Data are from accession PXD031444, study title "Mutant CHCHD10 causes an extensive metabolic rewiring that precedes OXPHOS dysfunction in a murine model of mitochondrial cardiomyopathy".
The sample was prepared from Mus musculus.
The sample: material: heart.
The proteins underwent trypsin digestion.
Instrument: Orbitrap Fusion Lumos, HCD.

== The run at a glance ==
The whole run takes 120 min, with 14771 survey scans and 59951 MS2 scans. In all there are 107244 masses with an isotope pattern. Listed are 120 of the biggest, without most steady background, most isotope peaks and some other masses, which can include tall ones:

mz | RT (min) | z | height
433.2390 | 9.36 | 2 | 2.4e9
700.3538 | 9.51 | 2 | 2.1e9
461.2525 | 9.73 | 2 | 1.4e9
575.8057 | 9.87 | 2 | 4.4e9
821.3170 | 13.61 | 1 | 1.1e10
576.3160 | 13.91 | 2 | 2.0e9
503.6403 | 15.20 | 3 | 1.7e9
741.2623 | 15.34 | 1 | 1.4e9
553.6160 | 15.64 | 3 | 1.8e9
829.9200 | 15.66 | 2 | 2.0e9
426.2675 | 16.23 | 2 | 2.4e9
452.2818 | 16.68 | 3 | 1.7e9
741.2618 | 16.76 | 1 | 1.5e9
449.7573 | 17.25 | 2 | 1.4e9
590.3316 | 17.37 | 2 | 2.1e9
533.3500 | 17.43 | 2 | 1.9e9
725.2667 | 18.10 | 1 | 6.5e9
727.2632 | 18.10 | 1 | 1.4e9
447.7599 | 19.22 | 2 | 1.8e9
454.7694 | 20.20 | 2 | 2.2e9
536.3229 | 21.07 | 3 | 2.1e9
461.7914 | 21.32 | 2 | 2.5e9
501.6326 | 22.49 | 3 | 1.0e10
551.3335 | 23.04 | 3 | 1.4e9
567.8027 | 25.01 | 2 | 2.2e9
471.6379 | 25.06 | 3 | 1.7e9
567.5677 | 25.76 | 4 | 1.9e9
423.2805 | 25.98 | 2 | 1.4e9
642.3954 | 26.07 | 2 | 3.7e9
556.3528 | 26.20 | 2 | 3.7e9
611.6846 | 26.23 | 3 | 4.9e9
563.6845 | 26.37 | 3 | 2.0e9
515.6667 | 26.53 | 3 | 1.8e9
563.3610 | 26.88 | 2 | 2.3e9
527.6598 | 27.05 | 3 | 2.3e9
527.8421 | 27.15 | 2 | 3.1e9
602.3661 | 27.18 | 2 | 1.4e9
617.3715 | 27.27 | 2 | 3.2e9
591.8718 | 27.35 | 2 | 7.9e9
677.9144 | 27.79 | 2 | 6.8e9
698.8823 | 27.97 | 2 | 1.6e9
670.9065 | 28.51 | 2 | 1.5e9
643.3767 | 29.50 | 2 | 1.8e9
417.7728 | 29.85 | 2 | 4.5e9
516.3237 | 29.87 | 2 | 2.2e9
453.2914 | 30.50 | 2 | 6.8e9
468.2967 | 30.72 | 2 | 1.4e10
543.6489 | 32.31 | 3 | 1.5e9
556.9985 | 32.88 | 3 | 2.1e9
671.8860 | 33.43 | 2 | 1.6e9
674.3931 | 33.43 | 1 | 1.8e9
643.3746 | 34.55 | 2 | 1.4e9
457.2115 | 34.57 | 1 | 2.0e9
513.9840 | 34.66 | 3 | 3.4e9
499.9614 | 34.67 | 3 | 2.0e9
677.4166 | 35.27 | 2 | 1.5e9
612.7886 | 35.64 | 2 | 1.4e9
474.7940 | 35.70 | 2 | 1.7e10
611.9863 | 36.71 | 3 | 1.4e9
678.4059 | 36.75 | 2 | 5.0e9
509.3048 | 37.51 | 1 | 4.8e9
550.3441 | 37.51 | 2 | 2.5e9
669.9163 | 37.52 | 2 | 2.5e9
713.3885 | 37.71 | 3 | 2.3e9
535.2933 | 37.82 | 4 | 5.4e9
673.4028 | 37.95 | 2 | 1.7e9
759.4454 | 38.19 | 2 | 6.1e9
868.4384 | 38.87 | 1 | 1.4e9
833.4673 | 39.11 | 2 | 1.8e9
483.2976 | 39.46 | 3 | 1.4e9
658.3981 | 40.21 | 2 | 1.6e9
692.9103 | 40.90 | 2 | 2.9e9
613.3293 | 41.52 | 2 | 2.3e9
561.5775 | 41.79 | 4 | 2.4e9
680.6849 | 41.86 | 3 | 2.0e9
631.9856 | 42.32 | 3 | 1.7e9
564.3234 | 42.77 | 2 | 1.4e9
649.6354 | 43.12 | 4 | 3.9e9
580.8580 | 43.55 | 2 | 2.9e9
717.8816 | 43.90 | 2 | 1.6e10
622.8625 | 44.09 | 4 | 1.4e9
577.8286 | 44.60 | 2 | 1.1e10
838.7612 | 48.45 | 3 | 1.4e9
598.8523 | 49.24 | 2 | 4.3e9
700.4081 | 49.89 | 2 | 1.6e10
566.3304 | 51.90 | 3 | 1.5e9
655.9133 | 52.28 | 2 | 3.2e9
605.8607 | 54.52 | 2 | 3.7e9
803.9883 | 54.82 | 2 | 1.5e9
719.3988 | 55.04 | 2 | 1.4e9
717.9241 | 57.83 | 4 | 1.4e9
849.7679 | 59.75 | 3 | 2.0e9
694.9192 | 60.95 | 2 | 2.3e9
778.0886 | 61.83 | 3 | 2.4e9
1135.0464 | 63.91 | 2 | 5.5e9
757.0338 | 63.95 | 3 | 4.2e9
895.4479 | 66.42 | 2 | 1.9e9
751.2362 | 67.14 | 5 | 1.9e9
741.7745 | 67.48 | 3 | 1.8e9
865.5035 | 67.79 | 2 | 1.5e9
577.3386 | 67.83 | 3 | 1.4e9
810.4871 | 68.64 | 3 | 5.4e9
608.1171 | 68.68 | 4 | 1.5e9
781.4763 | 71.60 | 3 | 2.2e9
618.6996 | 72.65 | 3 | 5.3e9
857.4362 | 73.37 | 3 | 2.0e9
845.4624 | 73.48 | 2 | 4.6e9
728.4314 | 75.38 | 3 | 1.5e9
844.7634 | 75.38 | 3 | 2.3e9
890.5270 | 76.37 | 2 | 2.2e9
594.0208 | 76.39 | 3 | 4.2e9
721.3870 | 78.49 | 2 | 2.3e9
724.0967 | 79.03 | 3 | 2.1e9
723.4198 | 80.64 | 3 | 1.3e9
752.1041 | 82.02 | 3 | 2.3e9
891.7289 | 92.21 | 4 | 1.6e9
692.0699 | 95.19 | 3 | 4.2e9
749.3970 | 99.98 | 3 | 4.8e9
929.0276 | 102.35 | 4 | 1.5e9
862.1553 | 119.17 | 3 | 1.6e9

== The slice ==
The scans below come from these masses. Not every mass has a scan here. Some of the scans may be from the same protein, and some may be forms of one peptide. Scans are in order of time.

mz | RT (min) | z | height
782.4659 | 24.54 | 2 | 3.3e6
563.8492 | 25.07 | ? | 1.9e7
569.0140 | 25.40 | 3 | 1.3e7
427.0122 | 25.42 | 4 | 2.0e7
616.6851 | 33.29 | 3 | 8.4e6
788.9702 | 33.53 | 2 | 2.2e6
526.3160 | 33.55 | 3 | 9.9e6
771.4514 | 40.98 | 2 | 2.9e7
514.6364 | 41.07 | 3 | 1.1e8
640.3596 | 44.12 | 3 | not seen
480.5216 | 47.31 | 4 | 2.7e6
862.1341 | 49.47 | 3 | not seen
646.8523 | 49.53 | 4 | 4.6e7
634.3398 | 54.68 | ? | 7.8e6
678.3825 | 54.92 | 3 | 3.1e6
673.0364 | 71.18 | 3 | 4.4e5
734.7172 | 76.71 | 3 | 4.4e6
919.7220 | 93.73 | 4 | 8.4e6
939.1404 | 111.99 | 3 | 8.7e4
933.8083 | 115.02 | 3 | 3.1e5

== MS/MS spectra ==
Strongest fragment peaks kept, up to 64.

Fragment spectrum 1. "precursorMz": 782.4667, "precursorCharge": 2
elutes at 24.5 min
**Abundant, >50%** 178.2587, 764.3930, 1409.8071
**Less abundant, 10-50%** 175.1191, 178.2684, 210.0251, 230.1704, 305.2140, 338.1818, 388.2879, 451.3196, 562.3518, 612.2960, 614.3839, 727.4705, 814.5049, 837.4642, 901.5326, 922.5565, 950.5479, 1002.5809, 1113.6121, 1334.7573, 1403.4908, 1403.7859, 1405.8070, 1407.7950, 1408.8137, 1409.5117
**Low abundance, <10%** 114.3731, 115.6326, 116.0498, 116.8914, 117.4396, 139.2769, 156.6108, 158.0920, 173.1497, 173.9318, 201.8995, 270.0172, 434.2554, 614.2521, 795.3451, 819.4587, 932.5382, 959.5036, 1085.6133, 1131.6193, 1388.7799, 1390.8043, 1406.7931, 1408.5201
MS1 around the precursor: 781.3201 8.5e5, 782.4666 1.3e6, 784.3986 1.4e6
Peak annotations: y1 +K(tmtpro) 451.3196; y2 +Y 614.3839; y3 +L 727.4705; y4 +S 814.5049; y5 +S 901.5326; y6 +T 1002.5809; y7 +E 1131.6193; b2 +(tmtpro)-KE 562.3518; b5 +TSS 837.4642; b6 +L 950.5479; b7 +Y 1113.6121; b5-H2O 819.4587; b6-H2O 932.5382; a6 922.5565; a7 1085.6133; cleaved tag 305.2140
Interpretation: (tmtpro)-KETSSLYK(tmtpro) (60%) or K(tmtpro)ETSSLYK(tmtpro) (35%)
Localization is not certain.
Protein: Protein NipSnap homolog 2 (Nipsnap2, O55126)

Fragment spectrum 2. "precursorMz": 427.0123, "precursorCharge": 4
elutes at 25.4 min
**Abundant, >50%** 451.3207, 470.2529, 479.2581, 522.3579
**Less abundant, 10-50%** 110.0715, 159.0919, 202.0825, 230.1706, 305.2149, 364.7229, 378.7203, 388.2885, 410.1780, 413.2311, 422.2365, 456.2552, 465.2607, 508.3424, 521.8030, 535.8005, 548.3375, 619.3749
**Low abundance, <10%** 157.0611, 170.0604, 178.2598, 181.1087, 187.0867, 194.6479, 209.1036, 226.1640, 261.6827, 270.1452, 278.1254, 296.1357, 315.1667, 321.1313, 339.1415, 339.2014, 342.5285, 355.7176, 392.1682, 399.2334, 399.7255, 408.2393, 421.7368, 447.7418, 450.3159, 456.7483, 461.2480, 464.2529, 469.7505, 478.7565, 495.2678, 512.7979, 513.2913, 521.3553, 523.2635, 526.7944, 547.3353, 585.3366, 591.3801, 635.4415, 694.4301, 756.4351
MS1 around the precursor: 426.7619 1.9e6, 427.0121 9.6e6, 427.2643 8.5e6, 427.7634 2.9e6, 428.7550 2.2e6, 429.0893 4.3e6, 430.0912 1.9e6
Peak annotations: y1 +K(tmtpro) 451.3207; y1^2 226.1640; y2 +A 522.3579; y2^2 261.6827; y3 +L 635.4415; b2 +K(tmtpro)D 548.3375; b3 +A 619.3749; b4 +H 756.4351; b4^2 378.7203; b5^2 +S 422.2365; b6^2 +N 479.2581; b7^2 +L 535.8005; b5-H2O^2 413.2311; b6-H2O^2 470.2529; b7-H2O^2 526.7944; a3 591.3801; int. AH-CO 181.1087; int. SN 202.0825; int. AH 209.1036; int. AHS-H2O 278.1254; int. AHS 296.1357; int. SNL 315.1667; int. HSN-H2O 321.1313; int. HSN 339.1415; int. AHSN 410.1780; Imm-H 110.0715; cleaved tag 305.2149
Interpretation: K(tmtpro)DAHSNLLAK(tmtpro) (90%) or (tmtpro)-KDAHSNLLAK(tmtpro) (5%)
Localization is not certain.
Protein: Protein NipSnap homolog 2 (Nipsnap2, O55126)

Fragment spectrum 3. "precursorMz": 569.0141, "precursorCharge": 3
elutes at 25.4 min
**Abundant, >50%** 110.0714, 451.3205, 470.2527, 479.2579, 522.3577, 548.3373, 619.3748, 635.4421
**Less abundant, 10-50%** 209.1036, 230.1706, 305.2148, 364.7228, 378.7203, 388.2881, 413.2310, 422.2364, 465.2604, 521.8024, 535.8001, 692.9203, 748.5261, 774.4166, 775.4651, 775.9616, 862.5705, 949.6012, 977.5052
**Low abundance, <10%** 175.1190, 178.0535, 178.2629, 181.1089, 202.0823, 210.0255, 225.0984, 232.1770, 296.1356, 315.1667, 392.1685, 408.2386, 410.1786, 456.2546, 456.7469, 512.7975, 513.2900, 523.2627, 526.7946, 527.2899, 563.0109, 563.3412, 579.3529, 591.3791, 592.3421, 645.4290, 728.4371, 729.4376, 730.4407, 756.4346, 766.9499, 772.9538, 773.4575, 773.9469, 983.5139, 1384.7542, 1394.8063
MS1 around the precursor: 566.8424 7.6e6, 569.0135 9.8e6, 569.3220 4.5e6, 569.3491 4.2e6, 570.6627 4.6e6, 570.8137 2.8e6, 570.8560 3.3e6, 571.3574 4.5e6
The same neutral mass as scan 2, at another charge and at about the same time. Recurring here: scan 2's b4, b4^2, b5^2, b6^2, b7^2, y1, y2 and y3.
Peak annotations: y1 +K(tmtpro) 451.3205; y2 +A 522.3577; y3 +L 635.4421; y4 +L 748.5261; y5 +N 862.5705; y6 +S 949.6012; y8^2 +AH 579.3529; b2 +K(tmtpro)D 548.3373; b3 +A 619.3748; b4 +H 756.4346; b4^2 378.7203; b5^2 +S 422.2364; b6^2 +N 479.2579; b7^2 +L 535.8001; b8^2 +L 592.3421; b5-H2O^2 413.2310; b6-H2O^2 470.2527; b7-H2O^2 526.7946; b7-NH3^2 527.2899; a3 591.3791; a4 728.4371; precursor-H2O^3 563.0109; precursor-NH3^3 563.3412; int. AH-CO 181.1089; int. SN 202.0823; int. AH 209.1036; int. HS 225.0984; int. AHS 296.1356; int. SNL 315.1667; int. AHSN 410.1786; Imm-H 110.0714; cleaved tag 305.2148
Interpretation: K(tmtpro)DAHSNLLAK(tmtpro) (70%) or (tmtpro)-KDAHSNLLAK(tmtpro) (25%)
Localization is not certain.
Protein: Protein NipSnap homolog 2 (Nipsnap2, O55126)

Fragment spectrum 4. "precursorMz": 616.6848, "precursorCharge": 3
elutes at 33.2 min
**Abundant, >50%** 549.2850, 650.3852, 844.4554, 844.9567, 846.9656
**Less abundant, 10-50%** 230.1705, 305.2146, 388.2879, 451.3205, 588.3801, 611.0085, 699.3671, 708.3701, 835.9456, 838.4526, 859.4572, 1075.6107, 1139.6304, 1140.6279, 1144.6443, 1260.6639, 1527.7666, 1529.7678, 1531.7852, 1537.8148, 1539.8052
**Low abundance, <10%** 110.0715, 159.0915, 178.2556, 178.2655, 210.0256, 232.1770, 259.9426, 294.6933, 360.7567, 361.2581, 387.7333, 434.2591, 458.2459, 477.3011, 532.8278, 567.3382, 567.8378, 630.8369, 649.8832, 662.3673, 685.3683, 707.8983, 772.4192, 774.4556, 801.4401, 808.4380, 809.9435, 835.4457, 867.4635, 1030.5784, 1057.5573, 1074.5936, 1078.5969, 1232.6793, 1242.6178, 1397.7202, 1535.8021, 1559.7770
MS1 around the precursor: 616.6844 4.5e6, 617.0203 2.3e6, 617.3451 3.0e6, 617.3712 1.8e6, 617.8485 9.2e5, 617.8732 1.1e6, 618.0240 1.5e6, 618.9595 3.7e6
Peak annotations: y1 +K(tmtpro) 451.3205; y2 +H 588.3801; y2^2 294.6933; y3 +W 774.4556; y3^2 387.7333; y6 +NAA 1030.5784; y8^2 +IR 650.3852; y9^2 +D 707.8983; b1 +(tmtpro)-E 434.2591; b2 +D 549.2850; b3 +I 662.3673; b7 1074.5936; b8 +W 1260.6639; b8^2 630.8369; b9 +H 1397.7202; b9^2 699.3671; b4-NH3 801.4401; b5-NH3^2 458.2459; b7-NH3 1057.5573; a8 1232.6793; precursor-NH3^3 611.0085; Imm-H 110.0715; Imm-W 159.0915; cleaved tag 305.2146
Interpretation: (tmtpro)-EDIRNAAWHK(tmtpro) (99%)
Protein: Protein NipSnap homolog 2 (Nipsnap2, O55126)

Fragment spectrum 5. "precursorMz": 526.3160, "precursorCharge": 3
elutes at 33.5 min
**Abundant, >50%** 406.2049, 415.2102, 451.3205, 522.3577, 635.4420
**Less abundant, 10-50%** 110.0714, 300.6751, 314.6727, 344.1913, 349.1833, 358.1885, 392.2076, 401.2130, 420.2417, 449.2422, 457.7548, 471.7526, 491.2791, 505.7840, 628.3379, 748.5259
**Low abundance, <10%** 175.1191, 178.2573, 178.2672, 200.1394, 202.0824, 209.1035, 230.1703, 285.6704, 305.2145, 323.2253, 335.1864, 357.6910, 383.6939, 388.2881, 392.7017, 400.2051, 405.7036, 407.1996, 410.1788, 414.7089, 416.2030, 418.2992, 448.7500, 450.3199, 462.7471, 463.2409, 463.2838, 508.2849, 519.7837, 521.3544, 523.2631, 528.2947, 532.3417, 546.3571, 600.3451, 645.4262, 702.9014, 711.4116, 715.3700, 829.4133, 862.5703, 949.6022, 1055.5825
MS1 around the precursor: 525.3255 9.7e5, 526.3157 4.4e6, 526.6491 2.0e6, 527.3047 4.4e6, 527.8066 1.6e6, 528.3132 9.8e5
Against scan 2, the neutral mass is about 128.09 Da lighter. Shared peaks include that scan's y1, y2 and y3. Moved by the same mass, divided by the ion's charge: that scan's b2 to 420.2417 (b1 here), b3 to 491.2791 (b2 here), b4 to 628.3379 (b3 here), b4^2 to 314.6727 (b3^2 here), b5^2 to 358.1885 (b4^2 here).
Peak annotations: y1 +K(tmtpro) 451.3205; y2 +A 522.3577; y3 +L 635.4420; y4 +L 748.5259; y5 +N 862.5703; y6 +S 949.6022; b1 +(tmtpro)-D 420.2417; b2 +A 491.2791; b3 +H 628.3379; b3^2 314.6727; b4 +S 715.3700; b4^2 358.1885; b5 +N 829.4133; b5^2 415.2102; b6^2 +L 471.7526; b7 +L 1055.5825; b7^2 528.2947; b4-H2O^2 349.1833; b5-H2O^2 406.2049; b6-H2O^2 462.7471; b6-NH3^2 463.2409; b7-NH3^2 519.7837; a2 463.2838; a3 600.3451; int. SN 202.0824; int. AH 209.1035; int. AHSN 410.1788; Imm-H 110.0714; cleaved tag 305.2145
Interpretation: (tmtpro)-DAHSNLLAK(tmtpro) (99%)
Protein: Protein NipSnap homolog 2 (Nipsnap2, O55126)

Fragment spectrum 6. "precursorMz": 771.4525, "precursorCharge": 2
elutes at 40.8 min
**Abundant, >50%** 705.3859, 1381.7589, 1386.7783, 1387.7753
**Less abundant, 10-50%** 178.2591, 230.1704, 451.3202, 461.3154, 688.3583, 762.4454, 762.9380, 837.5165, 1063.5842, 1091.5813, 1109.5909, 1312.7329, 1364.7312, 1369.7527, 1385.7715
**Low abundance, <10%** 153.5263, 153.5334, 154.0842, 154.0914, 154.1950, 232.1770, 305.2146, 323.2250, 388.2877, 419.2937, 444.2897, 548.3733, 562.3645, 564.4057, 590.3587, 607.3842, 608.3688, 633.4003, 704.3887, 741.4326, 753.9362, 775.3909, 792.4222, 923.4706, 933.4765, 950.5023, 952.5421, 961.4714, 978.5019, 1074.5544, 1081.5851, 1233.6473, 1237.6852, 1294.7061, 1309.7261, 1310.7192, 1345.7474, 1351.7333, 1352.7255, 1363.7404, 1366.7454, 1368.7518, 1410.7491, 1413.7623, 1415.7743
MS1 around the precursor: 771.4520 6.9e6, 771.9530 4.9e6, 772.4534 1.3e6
Peak annotations: y1 +K(tmtpro) 451.3202; y2 +L 564.4057; y4 +SW 837.5165; y5 +D 952.5421; y6 +E 1081.5851; b1 +(tmtpro)-R 461.3154; b2 +E 590.3587; b3 +D 705.3859; b4 +S 792.4222; b5 +W 978.5019; b6 +L 1091.5813; y6-H2O 1063.5842; b3-NH3 688.3583; b4-NH3 775.3909; b5-NH3 961.4714; b6-NH3 1074.5544; a2 562.3645; a5 950.5023; precursor-H2O^2 762.4454; precursor-NH3^2 762.9380; cleaved tag 305.2146
Interpretation: (tmtpro)-REDSWLK(tmtpro) (99%)
Protein: Protein NipSnap homolog 2 (Nipsnap2, O55126)

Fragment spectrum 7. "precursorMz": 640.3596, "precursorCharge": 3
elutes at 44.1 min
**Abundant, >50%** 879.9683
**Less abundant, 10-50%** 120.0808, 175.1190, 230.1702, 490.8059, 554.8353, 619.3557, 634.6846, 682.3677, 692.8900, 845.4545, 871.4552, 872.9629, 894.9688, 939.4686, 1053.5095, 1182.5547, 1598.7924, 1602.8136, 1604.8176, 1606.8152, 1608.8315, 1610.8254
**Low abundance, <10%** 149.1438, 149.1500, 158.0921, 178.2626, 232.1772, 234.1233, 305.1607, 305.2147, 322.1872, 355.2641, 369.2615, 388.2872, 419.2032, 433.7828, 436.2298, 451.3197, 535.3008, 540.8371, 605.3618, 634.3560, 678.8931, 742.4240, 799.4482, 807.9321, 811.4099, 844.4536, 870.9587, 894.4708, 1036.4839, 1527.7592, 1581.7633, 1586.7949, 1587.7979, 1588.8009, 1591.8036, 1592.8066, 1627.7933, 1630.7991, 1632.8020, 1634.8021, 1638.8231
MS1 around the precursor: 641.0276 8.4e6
Peak annotations: y1 +R 175.1190; y2 +F 322.1872; y3 +N 436.2298; y4 +V 535.3008; y5 +F 682.3677; y6 +E 811.4099; y7 +Q 939.4686; y8 +N 1053.5095; y9 +E 1182.5547; b1^2 +(tmtpro)-K(tmtpro) 369.2615; b2^2 +E 433.7828; b3^2 +N 490.8059; b4^2 +Q 554.8353; b5^2 +E 619.3557; b6^2 +F 692.8900; b7^2 +V 742.4240; b8^2 +N 799.4482; y1-NH3 158.0921; y2-NH3 305.1607; y3-NH3 419.2032; y8-NH3 1036.4839; precursor-H2O^3 634.3560; precursor-NH3^3 634.6846; Imm-F 120.0808; cleaved tag 305.2147
Interpretation: (tmtpro)-K(tmtpro)ENQEFVNFR (99%)
Protein: Protein NipSnap homolog 2 (Nipsnap2, O55126)

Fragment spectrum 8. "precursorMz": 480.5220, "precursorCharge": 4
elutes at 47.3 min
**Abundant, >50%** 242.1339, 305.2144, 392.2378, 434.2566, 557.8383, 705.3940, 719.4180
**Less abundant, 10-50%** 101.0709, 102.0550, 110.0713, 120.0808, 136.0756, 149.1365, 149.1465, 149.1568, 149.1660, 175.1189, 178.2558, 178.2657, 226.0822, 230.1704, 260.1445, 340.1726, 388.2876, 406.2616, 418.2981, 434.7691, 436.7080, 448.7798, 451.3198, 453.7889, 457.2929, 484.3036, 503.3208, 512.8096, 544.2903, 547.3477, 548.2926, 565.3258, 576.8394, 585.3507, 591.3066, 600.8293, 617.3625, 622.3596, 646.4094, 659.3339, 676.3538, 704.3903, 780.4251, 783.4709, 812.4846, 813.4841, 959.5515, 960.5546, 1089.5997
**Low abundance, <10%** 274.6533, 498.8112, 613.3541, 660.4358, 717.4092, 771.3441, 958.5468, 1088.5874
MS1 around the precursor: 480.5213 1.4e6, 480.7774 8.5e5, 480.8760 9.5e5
Peak annotations: y1 +K(tmtpro) 451.3198; y4^2 +NFR 434.7691; y5^2 +V 484.3036; y6^2 +F 557.8383; y7^2 +E 622.3596; b1 +(tmtpro)-E 434.2566; b3 +NQ 676.3538; y7-H2O^2 613.3541; b3-NH3 659.3339; a1 406.2616; Imm-Q 101.0709; Imm-E 102.0550; Imm-F 120.0808; cleaved tag 305.2144
Interpretation: (tmtpro)-ENQEFVNFRK(tmtpro) (99%)
Protein: Protein NipSnap homolog 2 (Nipsnap2, O55126)

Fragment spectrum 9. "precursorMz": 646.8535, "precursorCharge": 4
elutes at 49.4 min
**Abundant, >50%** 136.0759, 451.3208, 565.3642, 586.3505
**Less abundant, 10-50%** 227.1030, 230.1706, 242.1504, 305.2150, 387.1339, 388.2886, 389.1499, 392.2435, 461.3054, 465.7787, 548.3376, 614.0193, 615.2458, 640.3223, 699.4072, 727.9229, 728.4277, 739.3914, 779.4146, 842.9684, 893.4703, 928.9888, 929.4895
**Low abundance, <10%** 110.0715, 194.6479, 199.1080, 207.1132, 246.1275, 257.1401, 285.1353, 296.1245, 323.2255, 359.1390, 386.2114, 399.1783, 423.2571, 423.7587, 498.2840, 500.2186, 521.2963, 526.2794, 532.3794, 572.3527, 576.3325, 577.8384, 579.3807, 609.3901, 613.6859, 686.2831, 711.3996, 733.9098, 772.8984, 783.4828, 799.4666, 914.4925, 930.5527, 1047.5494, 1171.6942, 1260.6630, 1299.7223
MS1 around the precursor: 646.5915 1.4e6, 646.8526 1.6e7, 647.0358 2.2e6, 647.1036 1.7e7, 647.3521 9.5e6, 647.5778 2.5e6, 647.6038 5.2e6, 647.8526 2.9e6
Peak annotations: y1 +K(tmtpro) 451.3208; y2 +N 565.3642; y3 +Y 728.4277; y4 +A 799.4666; y5 +D 914.4925; b2 +LQ 242.1504; b4 +FH 526.2794; b5 +N 640.3223; b6 +V 739.3914; b7 +K(tmtpro) 1171.6942; b7^2 586.3505; b10^2 +PEC(cam) 779.4146; b12^2 +LD 893.4703; b13^2 +A 928.9888; y2-NH3 548.3376; y3-NH3 711.3996; b7-NH3^2 577.8384; a4 498.2840; int. PE-CO 199.1080; int. PE 227.1030; int. FH-CO 257.1401; int. FH 285.1353; int. PEC(cam) 387.1339; int. C(cam)LD 389.1499; int. FHN 399.1783; int. PEC(cam)L 500.2186; int. VK(tmtpro) 532.3794; int. PEC(cam)LD 615.2458; int. PEC(cam)LDA 686.2831; int. HNVK(tmtpro) 783.4828; Imm-H 110.0715; Imm-Y 136.0759; cleaved tag 305.2150; b13^2 isotope 929.4895
Interpretation: LQFHNVK(tmtpro)PEC(cam)LDAYNK(tmtpro) (99%)
Protein: Protein NipSnap homolog 2 (Nipsnap2, O55126)

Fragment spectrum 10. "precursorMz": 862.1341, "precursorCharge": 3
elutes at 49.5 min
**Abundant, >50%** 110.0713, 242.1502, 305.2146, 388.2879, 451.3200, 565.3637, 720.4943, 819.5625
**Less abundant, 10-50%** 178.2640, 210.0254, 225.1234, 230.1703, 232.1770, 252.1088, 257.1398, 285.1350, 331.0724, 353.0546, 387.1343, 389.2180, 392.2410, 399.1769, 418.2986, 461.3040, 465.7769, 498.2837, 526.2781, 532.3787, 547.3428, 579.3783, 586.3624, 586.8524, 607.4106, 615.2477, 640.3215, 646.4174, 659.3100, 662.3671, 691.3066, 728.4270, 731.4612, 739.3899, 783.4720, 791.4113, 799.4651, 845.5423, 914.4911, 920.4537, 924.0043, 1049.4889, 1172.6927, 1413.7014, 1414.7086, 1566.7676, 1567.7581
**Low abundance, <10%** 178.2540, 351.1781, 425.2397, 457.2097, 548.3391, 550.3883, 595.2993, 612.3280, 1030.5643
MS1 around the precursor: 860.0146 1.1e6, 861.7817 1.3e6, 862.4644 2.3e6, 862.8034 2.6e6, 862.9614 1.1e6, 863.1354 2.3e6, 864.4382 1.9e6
Same neutral mass as scan 9, at another charge and at about the same time. The peaks in common include that scan's b4, b5, b6, y1, y2, y3, y4 and y5.
Peak annotations: y1 +K(tmtpro) 451.3200; y2 +N 565.3637; y3 +Y 728.4270; y4 +A 799.4651; y5 +D 914.4911; y9 1413.7014; b2 +LQ 242.1502; b3 +F 389.2180; b4 +H 526.2781; b5 +N 640.3215; b6 +V 739.3899; y2-NH3 548.3391; b2-NH3 225.1234; a4 498.2837; a5 612.3280; int. HNV 351.1781; int. PEC(cam) 387.1343; int. FHN 399.1769; int. PEC(cam)LD 615.2477; int. NVK(tmtpro) 646.4174; Imm-H 110.0713; cleaved tag 305.2146; y9 isotope 1414.7086
Interpretation: LQFHNVK(tmtpro)PEC(cam)LDAYNK(tmtpro) (99%)
Protein: Protein NipSnap homolog 2 (Nipsnap2, O55126)

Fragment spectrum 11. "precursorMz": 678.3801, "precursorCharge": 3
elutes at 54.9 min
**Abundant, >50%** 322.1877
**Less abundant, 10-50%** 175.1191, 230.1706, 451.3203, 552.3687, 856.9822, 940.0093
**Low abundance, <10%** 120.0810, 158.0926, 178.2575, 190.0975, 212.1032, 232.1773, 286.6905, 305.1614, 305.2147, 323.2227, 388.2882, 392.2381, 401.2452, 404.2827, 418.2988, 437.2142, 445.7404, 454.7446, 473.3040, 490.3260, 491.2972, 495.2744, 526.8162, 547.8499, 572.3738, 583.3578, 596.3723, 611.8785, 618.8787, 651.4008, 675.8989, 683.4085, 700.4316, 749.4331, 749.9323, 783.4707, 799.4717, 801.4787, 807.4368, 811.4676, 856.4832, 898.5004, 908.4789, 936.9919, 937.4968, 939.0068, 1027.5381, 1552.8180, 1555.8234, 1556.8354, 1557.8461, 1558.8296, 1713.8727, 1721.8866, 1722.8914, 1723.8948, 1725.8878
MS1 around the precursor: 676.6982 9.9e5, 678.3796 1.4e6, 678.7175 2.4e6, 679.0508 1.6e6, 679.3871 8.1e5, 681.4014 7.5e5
Compared with scan 7, the neutral mass is about 114.06 Da heavier. The peaks in common include scan 7's y1 and y2. Shifted by that mass, divided by the ion's charge: that scan's b8^2 to 856.4832 (b9^2 here).
Peak annotations: y1 +R 175.1191; y2 +F 322.1877; y3 +N(deam) 437.2142; b1 +(tmtpro)-L 418.2988; b3^2 +K(tmtpro)E 490.3260; b6^2 +NQE 675.8989; b7^2 +F 749.4331; b9^2 +VN(deam) 856.4832; y1-NH3 158.0926; y2-NH3 305.1614; Imm-F 120.0810; cleaved tag 305.2147; b7^2 isotope 749.9323; b9^2 isotope 856.9822
Interpretation: (tmtpro)-LK(tmtpro)ENQEFVN(deam)FR (99%)
Protein: Protein NipSnap homolog 2 (Nipsnap2, O55126)

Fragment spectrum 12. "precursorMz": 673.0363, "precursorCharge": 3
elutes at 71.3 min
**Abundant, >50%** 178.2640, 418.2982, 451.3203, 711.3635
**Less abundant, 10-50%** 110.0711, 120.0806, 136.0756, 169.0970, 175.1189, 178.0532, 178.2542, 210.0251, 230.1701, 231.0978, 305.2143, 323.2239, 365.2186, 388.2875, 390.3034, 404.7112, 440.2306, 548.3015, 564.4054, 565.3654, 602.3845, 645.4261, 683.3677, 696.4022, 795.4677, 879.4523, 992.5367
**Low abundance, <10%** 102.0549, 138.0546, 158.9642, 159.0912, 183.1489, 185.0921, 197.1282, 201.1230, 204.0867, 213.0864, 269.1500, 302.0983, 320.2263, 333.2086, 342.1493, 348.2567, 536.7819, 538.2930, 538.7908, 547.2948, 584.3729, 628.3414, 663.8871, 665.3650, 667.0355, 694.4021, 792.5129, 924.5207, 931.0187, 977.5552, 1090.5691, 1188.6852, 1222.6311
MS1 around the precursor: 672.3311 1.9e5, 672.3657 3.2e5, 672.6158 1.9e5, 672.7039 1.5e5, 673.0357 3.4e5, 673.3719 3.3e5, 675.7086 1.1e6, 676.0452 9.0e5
Peak annotations: y1 +K(tmtpro) 451.3203; y2 +N 565.3654; y3 +M 696.4022; y4 +V 795.4677; y5 +E 924.5207; b3 +(tmtpro)-EGG 548.3015; b4 +Y 711.3635; b6 +PA 879.4523; b7 +L 992.5367; b9 +TE 1222.6311; a4 683.3677; precursor-H2O^3 667.0355; Imm-E 102.0549; Imm-Y 136.0756; cleaved tag 305.2143
Interpretation: (tmtpro)-EGGYPALTEVMNK(tmtpro) (99%)
Protein: Protein NipSnap homolog 2 (Nipsnap2, O55126)

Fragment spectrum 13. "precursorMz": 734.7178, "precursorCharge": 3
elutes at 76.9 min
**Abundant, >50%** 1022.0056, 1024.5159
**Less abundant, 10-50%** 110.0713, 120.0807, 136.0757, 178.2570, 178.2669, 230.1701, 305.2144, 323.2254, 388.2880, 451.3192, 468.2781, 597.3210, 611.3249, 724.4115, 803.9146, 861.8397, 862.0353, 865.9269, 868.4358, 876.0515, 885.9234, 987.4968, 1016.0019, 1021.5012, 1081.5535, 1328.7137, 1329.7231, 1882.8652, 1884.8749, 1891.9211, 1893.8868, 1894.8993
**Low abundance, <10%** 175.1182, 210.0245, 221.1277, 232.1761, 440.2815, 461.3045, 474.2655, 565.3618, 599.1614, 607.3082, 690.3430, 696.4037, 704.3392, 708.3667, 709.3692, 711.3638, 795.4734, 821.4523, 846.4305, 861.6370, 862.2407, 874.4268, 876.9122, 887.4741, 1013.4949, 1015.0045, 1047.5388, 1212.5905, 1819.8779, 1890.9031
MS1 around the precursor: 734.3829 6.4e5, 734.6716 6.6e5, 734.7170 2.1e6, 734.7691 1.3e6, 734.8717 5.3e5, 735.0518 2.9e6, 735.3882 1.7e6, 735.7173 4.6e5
Against scan 12, this peptide measures about 185.04 Da heavier. Recurring here: that scan's y1, y2, y3 and y4.
Peak annotations: y1 +K(tmtpro) 451.3192; y2 +N 565.3618; y3 +M 696.4037; y4 +V 795.4734; y6 +TE(na) 1047.5388; y9 +PAL 1328.7137; b1 +(tmtpro)-Y 468.2781; b2 +E 597.3210; b4 +GG 711.3638; b5 +Y 874.4268; b7-H2O 1024.5159; a1 440.2815; a5 846.4305; Imm-Y 136.0757; cleaved tag 305.2144; y9 isotope 1329.7231
Interpretation: (tmtpro)-YEGGYPALTEVMNK(tmtpro) with a sodium ion in place of a proton (+21.982 Da); the site is not settled (90%)
Protein: Protein NipSnap homolog 2 (Nipsnap2, O55126)

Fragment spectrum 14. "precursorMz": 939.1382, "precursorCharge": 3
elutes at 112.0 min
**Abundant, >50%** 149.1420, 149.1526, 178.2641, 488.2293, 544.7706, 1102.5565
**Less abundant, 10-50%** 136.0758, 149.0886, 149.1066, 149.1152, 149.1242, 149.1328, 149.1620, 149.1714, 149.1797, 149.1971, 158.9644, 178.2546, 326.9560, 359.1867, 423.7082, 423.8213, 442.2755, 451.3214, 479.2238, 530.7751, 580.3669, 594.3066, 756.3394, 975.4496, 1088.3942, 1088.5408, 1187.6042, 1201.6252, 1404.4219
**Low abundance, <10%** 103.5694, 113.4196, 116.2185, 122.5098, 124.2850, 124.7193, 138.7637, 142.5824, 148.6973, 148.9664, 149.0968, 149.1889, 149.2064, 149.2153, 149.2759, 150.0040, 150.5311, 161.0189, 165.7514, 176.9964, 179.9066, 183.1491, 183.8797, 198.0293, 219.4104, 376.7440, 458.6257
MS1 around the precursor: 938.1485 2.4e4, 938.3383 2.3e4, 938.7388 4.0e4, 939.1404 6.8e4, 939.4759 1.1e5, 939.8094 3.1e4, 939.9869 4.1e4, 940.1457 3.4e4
Peak annotations: y9 1102.5565; y10 +V 1201.6252; b1 +(tmtpro)-H 442.2755; b3^2 +GW(diox) 359.1867; b4^2 +E 423.7082; b5 +E 975.4496; b5^2 488.2293; b6 +L 1088.5408; b6^2 544.7706; b7 +V 1187.6042; b7^2 594.3066; b5-H2O^2 479.2238; Imm-Y 136.0758
Interpretation: (tmtpro)-HGW(diox)EELVYYTVPLIQEMESR (40%) or anything else (60%)
Protein: Protein NipSnap homolog 2 (Nipsnap2, O55126), if the peptide is right

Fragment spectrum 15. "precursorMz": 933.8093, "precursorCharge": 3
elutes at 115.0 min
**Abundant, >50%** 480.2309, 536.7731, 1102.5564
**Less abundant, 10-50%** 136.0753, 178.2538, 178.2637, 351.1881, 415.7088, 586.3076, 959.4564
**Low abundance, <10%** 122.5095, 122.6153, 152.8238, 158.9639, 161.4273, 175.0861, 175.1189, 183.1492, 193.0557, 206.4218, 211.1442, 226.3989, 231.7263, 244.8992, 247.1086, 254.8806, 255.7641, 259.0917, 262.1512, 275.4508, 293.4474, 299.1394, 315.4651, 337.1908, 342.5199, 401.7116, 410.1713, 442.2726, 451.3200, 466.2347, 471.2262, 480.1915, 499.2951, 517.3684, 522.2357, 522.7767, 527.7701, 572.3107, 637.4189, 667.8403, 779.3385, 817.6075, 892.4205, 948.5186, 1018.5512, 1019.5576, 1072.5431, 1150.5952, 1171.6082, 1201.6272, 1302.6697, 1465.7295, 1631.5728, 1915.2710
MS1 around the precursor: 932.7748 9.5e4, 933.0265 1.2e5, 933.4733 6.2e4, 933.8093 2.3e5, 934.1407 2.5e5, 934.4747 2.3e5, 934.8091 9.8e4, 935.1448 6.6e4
Peak annotations: y1 +R 175.1189; y2 +S 262.1512; y4 +ME 522.2357; y6 +QE 779.3385; y7 +I 892.4205; y9 +PL 1102.5564; y10 +V 1201.6272; y11 +T 1302.6697; y12 +Y 1465.7295; b1 +(tmtpro)-H 442.2726; b2 +G 499.2951; b3^2 +W(ox) 351.1881; b4^2 +E 415.7088; b5 +E 959.4564; b5^2 480.2309; b6 +L 1072.5431; b6^2 536.7731; b7 +V 1171.6082; b7^2 586.3076; b8^2 +Y 667.8403; b5-H2O^2 471.2262; b6-H2O^2 527.7701; int. PL-CO 183.1492; int. PL 211.1442; int. EE 259.0917; Imm-Y 136.0753
Interpretation: (tmtpro)-HGW(ox)EELVYYTVPLIQEMESR (90%)
Protein: Protein NipSnap homolog 2 (Nipsnap2, O55126)

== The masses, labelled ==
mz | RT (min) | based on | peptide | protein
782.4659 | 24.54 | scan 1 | (tmtpro)-KETSSLYK(tmtpro) (site uncertain) | Nipsnap2
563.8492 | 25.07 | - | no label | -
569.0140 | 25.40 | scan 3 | K(tmtpro)DAHSNLLAK(tmtpro) (site uncertain) | Nipsnap2
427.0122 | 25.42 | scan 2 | K(tmtpro)DAHSNLLAK(tmtpro) (site uncertain) | Nipsnap2
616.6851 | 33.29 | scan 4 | (tmtpro)-EDIRNAAWHK(tmtpro) | Nipsnap2
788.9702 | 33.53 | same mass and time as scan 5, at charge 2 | (tmtpro)-DAHSNLLAK(tmtpro) | Nipsnap2
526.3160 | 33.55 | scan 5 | (tmtpro)-DAHSNLLAK(tmtpro) | Nipsnap2
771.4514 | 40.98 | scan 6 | (tmtpro)-REDSWLK(tmtpro) | Nipsnap2
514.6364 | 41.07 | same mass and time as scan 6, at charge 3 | (tmtpro)-REDSWLK(tmtpro) | Nipsnap2
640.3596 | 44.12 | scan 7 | (tmtpro)-K(tmtpro)ENQEFVNFR | Nipsnap2
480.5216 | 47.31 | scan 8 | (tmtpro)-ENQEFVNFRK(tmtpro) | Nipsnap2
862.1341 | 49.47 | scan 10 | LQFHNVK(tmtpro)PEC(cam)LDAYNK(tmtpro) | Nipsnap2
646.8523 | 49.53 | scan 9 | LQFHNVK(tmtpro)PEC(cam)LDAYNK(tmtpro) | Nipsnap2
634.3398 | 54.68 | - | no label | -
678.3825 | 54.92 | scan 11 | (tmtpro)-LK(tmtpro)ENQEFVN(deam)FR | Nipsnap2
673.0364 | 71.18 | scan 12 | (tmtpro)-EGGYPALTEVMNK(tmtpro) | Nipsnap2
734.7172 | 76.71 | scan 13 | (tmtpro)-YEGGYPALTEVMNK(tmtpro) + a sodium ion in place of a proton (+21.982 Da) (site open) | Nipsnap2
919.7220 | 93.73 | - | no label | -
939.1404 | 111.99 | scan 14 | (tmtpro)-HGW(diox)EELVYYTVPLIQEMESR (only a guess) | Nipsnap2, if the peptide is right
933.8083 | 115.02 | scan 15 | (tmtpro)-HGW(ox)EELVYYTVPLIQEMESR | Nipsnap2

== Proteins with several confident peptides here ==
- Scans 1, 2, 3, 4, 5, 6, 7, 8, 9, 10, 11, 12, 13 and 15: 12 peptides of Protein NipSnap homolog 2 (Nipsnap2, O55126). These scans cover residues 36-42, 53-86, 125-150 and 241-270 of its 281 residues. Scan 14 may belong here too.